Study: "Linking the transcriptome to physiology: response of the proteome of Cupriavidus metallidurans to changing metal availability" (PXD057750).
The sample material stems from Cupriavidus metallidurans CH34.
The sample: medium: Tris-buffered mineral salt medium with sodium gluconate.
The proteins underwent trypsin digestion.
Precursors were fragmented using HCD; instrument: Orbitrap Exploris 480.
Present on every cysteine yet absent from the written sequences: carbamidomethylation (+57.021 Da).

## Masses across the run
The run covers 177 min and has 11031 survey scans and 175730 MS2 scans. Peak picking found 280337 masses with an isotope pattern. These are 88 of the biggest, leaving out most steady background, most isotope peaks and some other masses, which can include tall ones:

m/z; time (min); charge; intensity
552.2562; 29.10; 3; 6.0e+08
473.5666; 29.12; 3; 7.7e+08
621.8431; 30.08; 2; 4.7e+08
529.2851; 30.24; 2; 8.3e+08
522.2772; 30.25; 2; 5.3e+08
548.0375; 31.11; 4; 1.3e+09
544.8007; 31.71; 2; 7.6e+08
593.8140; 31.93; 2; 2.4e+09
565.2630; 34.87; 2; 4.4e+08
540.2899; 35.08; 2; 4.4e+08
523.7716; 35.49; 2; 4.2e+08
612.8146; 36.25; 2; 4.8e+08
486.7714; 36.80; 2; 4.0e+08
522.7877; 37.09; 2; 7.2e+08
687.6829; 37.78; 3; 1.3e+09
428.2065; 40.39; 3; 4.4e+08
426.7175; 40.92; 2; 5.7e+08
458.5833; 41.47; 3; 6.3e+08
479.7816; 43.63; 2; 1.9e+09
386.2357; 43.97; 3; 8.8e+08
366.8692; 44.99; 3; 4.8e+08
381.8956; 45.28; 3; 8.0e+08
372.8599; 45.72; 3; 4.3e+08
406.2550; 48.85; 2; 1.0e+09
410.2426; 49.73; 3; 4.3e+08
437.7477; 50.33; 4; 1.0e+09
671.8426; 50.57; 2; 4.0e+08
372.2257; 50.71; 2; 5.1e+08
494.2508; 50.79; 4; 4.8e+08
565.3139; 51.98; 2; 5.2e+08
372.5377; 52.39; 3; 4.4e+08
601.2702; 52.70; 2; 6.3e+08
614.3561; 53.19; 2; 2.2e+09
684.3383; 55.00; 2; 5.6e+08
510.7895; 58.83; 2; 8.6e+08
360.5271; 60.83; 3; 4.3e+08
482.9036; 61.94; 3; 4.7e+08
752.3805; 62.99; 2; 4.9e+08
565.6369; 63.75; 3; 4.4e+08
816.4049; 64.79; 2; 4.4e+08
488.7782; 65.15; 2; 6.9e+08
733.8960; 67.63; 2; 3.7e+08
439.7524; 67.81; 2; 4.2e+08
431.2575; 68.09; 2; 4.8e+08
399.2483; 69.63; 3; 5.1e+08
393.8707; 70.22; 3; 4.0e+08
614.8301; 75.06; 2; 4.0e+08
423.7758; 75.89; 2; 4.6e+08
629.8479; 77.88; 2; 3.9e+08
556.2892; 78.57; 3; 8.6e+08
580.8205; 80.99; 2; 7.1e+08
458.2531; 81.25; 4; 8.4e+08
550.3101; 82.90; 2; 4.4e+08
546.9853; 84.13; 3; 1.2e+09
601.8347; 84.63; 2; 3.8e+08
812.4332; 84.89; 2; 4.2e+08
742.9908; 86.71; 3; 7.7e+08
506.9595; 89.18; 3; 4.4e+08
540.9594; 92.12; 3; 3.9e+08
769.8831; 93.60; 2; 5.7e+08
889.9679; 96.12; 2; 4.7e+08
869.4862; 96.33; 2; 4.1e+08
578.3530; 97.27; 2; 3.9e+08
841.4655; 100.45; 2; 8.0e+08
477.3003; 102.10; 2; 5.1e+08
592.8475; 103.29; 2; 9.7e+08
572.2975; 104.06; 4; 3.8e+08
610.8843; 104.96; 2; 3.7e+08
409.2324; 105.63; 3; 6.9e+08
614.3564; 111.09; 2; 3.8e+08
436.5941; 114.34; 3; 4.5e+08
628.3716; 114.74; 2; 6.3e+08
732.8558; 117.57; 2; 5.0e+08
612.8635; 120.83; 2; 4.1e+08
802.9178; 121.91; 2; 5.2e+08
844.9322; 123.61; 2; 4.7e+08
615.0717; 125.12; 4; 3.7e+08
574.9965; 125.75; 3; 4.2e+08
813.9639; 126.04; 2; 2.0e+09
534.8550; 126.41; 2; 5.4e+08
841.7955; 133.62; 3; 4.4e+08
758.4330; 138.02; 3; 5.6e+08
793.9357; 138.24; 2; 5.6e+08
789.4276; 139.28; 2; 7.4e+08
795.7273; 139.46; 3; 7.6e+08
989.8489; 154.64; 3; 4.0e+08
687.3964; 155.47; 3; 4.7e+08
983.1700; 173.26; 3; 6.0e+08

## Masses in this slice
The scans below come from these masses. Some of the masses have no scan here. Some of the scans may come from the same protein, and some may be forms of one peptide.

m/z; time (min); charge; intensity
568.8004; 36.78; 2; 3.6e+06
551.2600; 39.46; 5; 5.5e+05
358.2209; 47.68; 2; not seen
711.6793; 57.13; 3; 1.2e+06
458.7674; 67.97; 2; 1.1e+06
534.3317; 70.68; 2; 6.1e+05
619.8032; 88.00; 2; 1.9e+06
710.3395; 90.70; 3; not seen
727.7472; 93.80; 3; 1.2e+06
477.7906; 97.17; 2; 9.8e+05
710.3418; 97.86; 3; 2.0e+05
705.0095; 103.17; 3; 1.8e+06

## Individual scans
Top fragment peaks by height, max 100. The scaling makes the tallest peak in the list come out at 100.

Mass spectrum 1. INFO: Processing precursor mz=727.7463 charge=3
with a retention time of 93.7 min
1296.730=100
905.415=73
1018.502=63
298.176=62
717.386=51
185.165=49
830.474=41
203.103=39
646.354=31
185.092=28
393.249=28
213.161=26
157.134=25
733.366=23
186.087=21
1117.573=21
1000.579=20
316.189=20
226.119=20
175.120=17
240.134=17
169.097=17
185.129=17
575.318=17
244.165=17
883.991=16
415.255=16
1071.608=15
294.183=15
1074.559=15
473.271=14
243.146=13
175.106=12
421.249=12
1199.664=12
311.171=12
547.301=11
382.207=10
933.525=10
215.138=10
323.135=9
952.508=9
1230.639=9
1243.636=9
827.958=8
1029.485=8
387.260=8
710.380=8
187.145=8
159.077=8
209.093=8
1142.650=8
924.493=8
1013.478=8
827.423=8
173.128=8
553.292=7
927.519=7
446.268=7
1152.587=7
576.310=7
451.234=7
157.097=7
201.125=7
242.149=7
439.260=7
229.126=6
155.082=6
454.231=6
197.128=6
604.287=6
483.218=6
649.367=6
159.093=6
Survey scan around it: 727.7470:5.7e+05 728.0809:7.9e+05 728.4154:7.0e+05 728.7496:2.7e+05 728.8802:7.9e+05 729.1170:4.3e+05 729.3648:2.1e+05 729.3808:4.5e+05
Labelled peaks: y1 +R 175.120, y4 +TVA 446.268, y5 +E 575.318, y6 +A 646.354, y7 +A 717.386, y8 +I 830.474, y10 +GI 1000.579, y11 +A 1071.608, y12 +A 1142.650, y13 +G 1199.664, y14 +P 1296.730, y18++ 883.991, y19++ +V 933.525, b2 +TT 203.103, b3 +I 316.189, b4 +V 415.255, y2-NH3 229.126, b2-H2O 185.092, b3-H2O 298.176, b11-NH3++ 547.301, a2 175.106, a4 387.260, PG internal 155.082, IA-CO internal 157.134, TV-CO internal 173.128, IA internal 185.129, IV-CO internal 185.165, TI-CO internal 187.145, TI-H2O internal 197.128, TV internal 201.125, IV internal 213.161, TI internal 215.138, PGA internal 226.119, AGI internal 242.149, NK internal 243.146
Sequences that fit:
- TTIVIDNKPGAAGIIAAETVAR	99%

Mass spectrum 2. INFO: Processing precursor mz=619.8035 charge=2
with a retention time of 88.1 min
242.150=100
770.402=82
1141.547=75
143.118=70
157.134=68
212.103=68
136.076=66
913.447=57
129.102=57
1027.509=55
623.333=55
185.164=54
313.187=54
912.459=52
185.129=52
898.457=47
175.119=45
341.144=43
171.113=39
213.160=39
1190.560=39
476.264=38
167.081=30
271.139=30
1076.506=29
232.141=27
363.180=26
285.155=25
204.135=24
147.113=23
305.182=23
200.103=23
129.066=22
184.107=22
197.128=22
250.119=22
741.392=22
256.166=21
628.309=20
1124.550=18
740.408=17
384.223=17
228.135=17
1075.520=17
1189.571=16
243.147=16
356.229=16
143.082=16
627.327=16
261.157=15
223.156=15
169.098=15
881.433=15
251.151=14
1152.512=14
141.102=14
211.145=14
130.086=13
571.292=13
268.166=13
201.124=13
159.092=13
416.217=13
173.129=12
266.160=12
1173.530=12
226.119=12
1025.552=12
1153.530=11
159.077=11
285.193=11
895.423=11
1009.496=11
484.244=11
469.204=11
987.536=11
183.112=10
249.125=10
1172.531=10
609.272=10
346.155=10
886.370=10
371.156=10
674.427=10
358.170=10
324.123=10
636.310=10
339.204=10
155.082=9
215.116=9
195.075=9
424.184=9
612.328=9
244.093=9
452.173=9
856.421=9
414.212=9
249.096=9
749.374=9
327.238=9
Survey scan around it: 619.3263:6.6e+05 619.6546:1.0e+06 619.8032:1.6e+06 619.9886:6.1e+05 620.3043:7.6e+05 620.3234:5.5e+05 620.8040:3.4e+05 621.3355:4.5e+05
Labelled peaks: y1 +R 175.119, y2 +G 232.141, y3 +M 363.180, y4 +L 476.264, y5 +F 623.333, y6 +F 770.402, y7 +Q 898.457, y8 +E 1027.509, y9 +N 1141.547, b2 +PN 212.103, b3 +E 341.144, b4 +Q 469.204, y2-NH3 215.116, y3-NH3 346.155, y7-NH3 881.433, y8-H2O 1009.496, b2-NH3 195.075, b4-NH3 452.173, a2 184.107
Sequences that fit:
- PNEQFFLMGR	99%

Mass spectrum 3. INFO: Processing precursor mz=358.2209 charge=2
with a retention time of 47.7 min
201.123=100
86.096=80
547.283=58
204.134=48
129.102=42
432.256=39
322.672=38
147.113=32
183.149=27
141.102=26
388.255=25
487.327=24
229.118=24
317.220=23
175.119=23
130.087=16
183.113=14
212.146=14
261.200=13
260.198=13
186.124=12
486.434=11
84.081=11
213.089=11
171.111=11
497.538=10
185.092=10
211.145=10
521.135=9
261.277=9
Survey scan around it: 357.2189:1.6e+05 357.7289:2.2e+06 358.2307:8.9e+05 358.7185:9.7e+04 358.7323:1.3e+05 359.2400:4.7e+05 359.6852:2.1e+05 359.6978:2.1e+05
Labelled peaks: y1 +K 147.113, y2 +G 204.134, y3 +L 317.220, y4 +A 388.255, y5 +V 487.327, b2 +DL 229.118, y1-H2O 129.102, y1-NH3 130.087, y2-H2O 186.124, a2 201.123, VA internal 171.111, immonium K-NH3 84.081, immonium L/I 86.096
Sequences that fit:
- DLVALGK	99%

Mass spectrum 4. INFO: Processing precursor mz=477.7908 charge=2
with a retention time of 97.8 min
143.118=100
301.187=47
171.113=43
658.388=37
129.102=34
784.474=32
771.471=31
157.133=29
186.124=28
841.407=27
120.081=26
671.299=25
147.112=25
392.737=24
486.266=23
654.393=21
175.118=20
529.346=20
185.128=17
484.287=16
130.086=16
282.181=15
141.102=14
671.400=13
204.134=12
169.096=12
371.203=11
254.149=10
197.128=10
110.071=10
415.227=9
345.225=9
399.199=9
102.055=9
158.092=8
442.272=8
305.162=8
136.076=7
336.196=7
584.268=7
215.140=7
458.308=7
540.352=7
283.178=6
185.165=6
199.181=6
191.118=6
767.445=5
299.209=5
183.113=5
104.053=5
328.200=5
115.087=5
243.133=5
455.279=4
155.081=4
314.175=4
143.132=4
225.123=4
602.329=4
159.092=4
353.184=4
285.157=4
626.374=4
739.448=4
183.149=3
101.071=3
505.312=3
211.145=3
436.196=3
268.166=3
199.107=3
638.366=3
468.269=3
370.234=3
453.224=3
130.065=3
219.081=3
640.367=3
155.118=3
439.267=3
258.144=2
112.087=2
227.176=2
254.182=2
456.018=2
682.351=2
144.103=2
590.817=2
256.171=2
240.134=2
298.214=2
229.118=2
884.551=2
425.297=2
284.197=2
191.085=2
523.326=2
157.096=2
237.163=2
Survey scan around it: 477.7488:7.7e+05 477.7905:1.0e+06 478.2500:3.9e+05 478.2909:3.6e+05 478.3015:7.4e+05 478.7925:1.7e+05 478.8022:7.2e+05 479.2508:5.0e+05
Labelled peaks: y1 +K 147.112, y2 +G 204.134, y3 +P 301.187, y5 +GQ 486.266, y7++ +GK 336.196, y8 +L 784.474, y8++ 392.737, b2 +VA 171.113, b3 +L 284.197, b7 654.393, y1-H2O 129.102, y1-NH3 130.086, y2-H2O 186.124, y3-H2O 283.178, y8-NH3 767.445, a2 143.118, LGK internal 299.209, GKGQ internal 371.203, immonium Q 101.071
Sequences that fit:
- VALGKGQPGK	99%

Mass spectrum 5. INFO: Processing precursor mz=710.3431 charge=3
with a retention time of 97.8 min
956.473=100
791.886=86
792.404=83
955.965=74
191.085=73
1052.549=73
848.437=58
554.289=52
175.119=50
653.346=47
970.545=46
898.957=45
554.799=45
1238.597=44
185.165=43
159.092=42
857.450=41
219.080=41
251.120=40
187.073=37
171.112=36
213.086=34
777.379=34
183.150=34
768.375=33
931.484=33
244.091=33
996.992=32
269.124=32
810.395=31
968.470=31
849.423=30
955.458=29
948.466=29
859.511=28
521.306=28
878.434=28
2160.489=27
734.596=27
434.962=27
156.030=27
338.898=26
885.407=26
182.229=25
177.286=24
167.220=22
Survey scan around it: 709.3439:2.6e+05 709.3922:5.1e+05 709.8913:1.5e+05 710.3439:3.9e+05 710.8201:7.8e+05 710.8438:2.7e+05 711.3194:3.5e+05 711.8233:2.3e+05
Labelled peaks: y1 +R 175.119, y10 1238.597, y13++ +GMR 791.886, y14++ +I 848.437, y15++ +T 898.957, y16++ +N 955.965, b2 +M[+15.9949]A 219.080, b3-CH4SO 269.124, a2 191.085, y16++ 13C 956.473
Sequences that fit:
- M[+15.9949]ANTIGMRPNEQFFLMGR	90%

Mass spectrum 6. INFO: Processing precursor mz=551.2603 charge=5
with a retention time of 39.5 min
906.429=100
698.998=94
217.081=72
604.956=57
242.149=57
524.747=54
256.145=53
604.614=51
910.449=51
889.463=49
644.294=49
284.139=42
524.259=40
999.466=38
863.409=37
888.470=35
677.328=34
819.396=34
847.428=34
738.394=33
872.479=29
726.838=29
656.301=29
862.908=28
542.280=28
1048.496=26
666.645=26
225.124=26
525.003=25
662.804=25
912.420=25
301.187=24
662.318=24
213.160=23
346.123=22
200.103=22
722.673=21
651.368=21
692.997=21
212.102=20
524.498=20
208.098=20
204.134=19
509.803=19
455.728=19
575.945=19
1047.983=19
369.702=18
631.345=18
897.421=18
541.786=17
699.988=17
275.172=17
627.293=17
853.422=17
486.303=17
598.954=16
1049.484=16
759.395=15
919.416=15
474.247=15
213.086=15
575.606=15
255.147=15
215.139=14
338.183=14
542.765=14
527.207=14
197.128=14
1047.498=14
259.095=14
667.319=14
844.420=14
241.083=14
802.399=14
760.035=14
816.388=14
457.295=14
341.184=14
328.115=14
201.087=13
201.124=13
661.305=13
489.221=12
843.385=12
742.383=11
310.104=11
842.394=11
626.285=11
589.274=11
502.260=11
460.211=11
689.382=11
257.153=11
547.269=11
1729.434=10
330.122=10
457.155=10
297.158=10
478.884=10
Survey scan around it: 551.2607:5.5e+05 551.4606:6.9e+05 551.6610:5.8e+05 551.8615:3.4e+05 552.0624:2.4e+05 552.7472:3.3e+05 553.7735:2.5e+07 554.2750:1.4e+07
Labelled peaks: no ion series assigned
Sequences that fit: unassigned

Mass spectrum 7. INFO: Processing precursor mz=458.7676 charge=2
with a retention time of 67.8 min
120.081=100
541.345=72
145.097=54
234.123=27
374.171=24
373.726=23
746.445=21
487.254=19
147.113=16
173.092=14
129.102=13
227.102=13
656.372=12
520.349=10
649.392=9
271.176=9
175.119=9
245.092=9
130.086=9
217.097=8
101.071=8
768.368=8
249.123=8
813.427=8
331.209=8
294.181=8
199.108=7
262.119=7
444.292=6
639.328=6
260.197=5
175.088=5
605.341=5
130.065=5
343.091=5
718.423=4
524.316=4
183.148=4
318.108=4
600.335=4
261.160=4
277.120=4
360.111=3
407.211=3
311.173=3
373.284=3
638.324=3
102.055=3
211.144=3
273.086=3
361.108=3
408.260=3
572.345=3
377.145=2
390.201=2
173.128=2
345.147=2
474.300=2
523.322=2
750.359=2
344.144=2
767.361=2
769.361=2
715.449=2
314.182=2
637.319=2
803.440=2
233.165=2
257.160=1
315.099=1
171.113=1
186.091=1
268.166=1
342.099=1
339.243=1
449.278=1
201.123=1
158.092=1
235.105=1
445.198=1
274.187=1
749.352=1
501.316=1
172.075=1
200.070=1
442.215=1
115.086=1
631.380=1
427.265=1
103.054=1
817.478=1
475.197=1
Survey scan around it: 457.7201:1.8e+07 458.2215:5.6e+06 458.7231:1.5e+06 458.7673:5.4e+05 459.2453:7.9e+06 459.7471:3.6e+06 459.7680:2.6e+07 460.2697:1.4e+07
Labelled peaks: y1 +R 175.119, y2 +V 274.187, y4 +LS 474.300, y5 +M 605.341, y6 +L 718.423, b2 +TP 199.108, y1-NH3 158.092, y2-NH3 257.160, b3-H2O 294.181, a2 171.113
Sequences that fit:
- TPLMLSVR	80%
Likely interfering peptide: NFDPLGVR (2+, m/z 459.25): b2 262.119, y3 331.209, b3 377.145, y4 444.292, y5 541.345, y6 656.372, y7 803.440

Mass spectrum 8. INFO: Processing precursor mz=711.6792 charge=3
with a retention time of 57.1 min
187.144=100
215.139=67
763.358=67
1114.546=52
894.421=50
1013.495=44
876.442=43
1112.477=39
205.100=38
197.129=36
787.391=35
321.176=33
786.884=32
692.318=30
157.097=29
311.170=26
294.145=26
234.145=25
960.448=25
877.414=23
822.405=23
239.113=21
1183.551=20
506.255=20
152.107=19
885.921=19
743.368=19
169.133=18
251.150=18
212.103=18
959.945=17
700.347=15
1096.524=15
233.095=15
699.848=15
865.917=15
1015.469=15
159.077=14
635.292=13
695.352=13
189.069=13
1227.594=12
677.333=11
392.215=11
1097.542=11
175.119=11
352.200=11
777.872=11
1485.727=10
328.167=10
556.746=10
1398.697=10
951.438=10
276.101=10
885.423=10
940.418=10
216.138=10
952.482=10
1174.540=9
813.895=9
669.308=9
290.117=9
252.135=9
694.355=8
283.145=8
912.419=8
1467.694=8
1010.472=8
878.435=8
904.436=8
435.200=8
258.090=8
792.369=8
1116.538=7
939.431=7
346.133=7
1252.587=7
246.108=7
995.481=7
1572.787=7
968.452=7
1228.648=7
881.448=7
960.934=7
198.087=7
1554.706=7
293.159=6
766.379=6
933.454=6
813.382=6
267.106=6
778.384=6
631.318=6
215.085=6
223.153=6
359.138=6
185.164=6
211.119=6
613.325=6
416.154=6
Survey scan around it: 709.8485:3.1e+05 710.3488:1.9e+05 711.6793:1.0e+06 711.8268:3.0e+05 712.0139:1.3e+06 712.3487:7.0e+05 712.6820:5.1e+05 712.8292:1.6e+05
Labelled peaks: y2 +SK 234.145, y3 +S 321.176, y4 +A 392.215, y5 +N 506.255, y6 +E 635.292, y7 +G 692.318, y8 +A 763.358, y9 +L 876.442, y10 +H 1013.495, y11 +T 1114.546, y14 +GNI 1398.697, y14++ 699.848, y15 +S 1485.727, y15++ 743.368, y16++ +S 786.884, y17++ +A 822.405, y18++ +S 865.917, y19++ +G 894.421, y20++ +M 959.945, y21++ +T 1010.472, b2 +LT 215.139, y10-H2O 995.481, y11-H2O 1096.524, y16-H2O++ 777.872, y17-NH3++ 813.895, y19-H2O++ 885.423, y19-NH3++ 885.921, y20-NH3++ 951.438, b2-H2O 197.129, b3-H2O 328.167, b14-NH3++ 677.333, a2 187.144, SA internal 159.077, MG internal 189.069, TM-CO internal 205.100, TH-CO internal 211.119, TM-H2O internal 215.085, HL-CO internal 223.153, TM internal 233.095, TH internal 239.113, SAS internal 246.108, HL internal 251.150, MGS-H2O internal 258.090, MGS internal 276.101, TMG internal 290.117, SSGN internal 346.133, ITH internal 352.200, y14++ 13C 700.347, y16++ 13C 787.391, y20++ 13C 960.448
Sequences that fit:
- LTMGSASSGNITHLAGENASSK	99%

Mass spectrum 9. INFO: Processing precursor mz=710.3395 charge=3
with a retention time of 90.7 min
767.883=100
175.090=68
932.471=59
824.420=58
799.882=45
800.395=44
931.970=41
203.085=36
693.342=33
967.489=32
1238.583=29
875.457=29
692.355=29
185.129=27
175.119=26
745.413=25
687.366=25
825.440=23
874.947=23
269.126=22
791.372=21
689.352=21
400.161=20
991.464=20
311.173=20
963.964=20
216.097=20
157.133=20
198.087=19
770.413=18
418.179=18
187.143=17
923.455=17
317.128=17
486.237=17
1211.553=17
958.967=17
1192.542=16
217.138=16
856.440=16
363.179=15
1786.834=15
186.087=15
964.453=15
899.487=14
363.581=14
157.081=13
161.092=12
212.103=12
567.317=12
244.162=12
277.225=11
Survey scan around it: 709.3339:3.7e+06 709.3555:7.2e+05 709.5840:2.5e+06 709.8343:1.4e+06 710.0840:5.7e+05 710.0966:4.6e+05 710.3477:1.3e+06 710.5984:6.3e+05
Relative to scan 2, this peptide measures about 890.40 Da heavier. Shared peaks include that scan's y1, y3 and y6.
Labelled peaks: y1 +R 175.119, y3 +MG 363.179, y6 +FFL 770.413, y10 1238.583, y13++ +GM[+15.9949]R 799.882, y14++ +I 856.440, y16++ +NT 963.964, b2 +MA 203.085, b3 +N 317.128, b4 +T 418.179, y11-NH3++ 689.352, y13-CH4SO++ 767.883, y13-NH3++ 791.372, y14-CH4SO++ 824.420, y16-CH4SO++ 931.970, b4-H2O 400.161, a2 175.090, y16-CH4SO++ 13C 932.471
Sequences that fit:
- MANTIGM[+15.9949]RPNEQFFLMGR	90%

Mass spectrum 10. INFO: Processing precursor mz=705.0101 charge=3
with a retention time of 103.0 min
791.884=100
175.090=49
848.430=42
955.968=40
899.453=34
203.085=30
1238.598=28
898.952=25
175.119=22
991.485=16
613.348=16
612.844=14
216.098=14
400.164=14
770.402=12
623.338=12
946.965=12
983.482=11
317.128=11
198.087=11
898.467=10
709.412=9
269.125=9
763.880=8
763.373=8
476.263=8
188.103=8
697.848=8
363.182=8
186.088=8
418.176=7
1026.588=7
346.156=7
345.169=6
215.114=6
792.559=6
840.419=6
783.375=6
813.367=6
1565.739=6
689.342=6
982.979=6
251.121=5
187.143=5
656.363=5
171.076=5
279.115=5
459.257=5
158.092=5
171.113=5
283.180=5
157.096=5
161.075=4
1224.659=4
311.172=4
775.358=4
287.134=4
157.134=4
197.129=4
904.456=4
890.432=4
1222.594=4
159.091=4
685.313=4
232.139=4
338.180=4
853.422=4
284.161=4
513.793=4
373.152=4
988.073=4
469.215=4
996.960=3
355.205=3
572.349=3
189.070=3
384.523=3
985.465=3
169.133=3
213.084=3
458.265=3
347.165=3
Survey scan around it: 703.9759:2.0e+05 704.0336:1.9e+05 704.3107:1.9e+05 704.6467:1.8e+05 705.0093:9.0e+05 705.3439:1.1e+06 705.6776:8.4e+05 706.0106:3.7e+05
Relative to scan 9, the neutral mass is about 15.99 Da lighter. The peaks in common include that scan's b2, b3, b4, y1, y3, y6 and y10. Shifted by that mass, divided by the ion's charge: that scan's y13++ to 791.884, y14++ to 848.430, y16++ to 955.968.
Labelled peaks: y1 +R 175.119, y2 +G 232.139, y3 +M 363.182, y4 +L 476.263, y5 +F 623.338, y6 +F 770.402, y7 +Q 898.467, y10 +PNE 1238.598, y11++ +R 697.848, y12++ +M 763.373, y13++ +G 791.884, y14++ +I 848.430, y15++ +T 898.952, y16++ +N 955.968, y17++ +A 991.485, b2 +MA 203.085, b3 +N 317.128, b4 +T 418.176, y1-NH3 158.092, y2-NH3 215.114, y3-H2O 345.169, y3-NH3 346.156, y11-NH3++ 689.342, y13-NH3 1565.739, y13-NH3++ 783.375, y15-NH3++ 890.432, y16-H2O++ 946.965, y17-NH3++ 982.979, b4-H2O 400.164, a2 175.090, GM-CO internal 161.075, IG internal 171.113, AN internal 186.088, NT-CO internal 188.103, GM internal 189.070, NT-H2O internal 198.087, NT internal 216.098, ANT-H2O internal 269.125, ANT internal 287.134, y12++ 13C 763.880, y15++ 13C 899.453, y17-NH3++ 13C 983.482
Sequences that fit:
- MANTIGMRPNEQFFLMGR	99%

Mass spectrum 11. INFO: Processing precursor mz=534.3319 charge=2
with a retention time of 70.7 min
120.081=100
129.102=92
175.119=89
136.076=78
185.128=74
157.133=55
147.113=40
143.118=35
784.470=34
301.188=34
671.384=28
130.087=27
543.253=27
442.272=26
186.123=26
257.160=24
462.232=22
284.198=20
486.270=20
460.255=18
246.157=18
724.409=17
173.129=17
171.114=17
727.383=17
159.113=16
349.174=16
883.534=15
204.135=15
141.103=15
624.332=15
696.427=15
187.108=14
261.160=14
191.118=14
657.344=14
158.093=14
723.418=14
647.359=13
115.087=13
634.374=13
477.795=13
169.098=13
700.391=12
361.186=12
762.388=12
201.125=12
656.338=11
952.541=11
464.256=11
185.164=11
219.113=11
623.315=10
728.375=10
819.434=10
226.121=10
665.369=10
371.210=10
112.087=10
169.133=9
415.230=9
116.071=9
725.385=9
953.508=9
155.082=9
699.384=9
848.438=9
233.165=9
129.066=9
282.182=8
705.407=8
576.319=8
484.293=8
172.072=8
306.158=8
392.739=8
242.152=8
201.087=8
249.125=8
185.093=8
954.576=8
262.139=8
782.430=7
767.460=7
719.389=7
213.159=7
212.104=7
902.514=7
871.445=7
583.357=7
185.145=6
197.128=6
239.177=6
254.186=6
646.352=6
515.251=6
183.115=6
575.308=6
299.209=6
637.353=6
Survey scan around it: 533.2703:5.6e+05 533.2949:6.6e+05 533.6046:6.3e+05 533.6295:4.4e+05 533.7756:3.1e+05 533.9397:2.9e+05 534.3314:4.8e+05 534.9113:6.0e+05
Against scan 4, the neutral mass is about 113.08 Da heavier. The peaks in common include that scan's y1, y2, y3, y5, y8 and y8++. Moved by the same mass: that scan's b2 to 284.198 (b3 here).
Labelled peaks: y1 +K 147.113, y2 +G 204.135, y3 +P 301.188, y5 +GQ 486.270, y7 +GK 671.384, y8 +L 784.470, y8++ 392.739, y10 +VA 954.576, y10++ 477.795, b2 +LV 213.159, b3 +A 284.198, y1-H2O 129.102, y1-NH3 130.087, y2-H2O 186.123, y2-NH3 187.108, a2 185.164
Sequences that fit:
- LVALGKGQPGK	99%

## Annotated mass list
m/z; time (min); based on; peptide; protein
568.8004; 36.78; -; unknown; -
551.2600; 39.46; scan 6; unknown; -
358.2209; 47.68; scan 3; DLVALGK; bugT
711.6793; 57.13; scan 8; LTMGSASSGNITHLAGENASSK; bugT
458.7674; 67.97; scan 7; TPLMLSVR (uncertain); bugT, if the peptide is right
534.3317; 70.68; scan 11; LVALGKGQPGK; bugT
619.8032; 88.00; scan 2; PNEQFFLMGR; Alkylhydroperoxidase AhpD core:Uncharacterized peroxidase-related protein (Q1LQD2)
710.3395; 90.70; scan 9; MANTIGM[+15.9949]RPNEQFFLMGR; Alkylhydroperoxidase AhpD core:Uncharacterized peroxidase-related protein (Q1LQD2)
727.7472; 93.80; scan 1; TTIVIDNKPGAAGIIAAETVAR; bugT
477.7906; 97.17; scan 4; VALGKGQPGK; bugT
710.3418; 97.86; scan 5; M[+15.9949]ANTIGMRPNEQFFLMGR; Alkylhydroperoxidase AhpD core:Uncharacterized peroxidase-related protein (Q1LQD2)
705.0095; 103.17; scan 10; MANTIGMRPNEQFFLMGR; Alkylhydroperoxidase AhpD core:Uncharacterized peroxidase-related protein (Q1LQD2)

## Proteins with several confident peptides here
- Scans 1, 3, 4, 8 and 11: 5 peptides of Extra-cytoplasmic solute receptor (Bug) (bugT, Q1LCX0). These scans cover residues 57-78 and 138-171 of its 320 residues. Scan 7 may belong here too.
- Scans 2, 5, 9 and 10: 2 peptides of Alkylhydroperoxidase AhpD core:Uncharacterized peroxidase-related protein (Rmet_0758, Q1LQD2). These scans cover residues 172-189 of its 194 residues.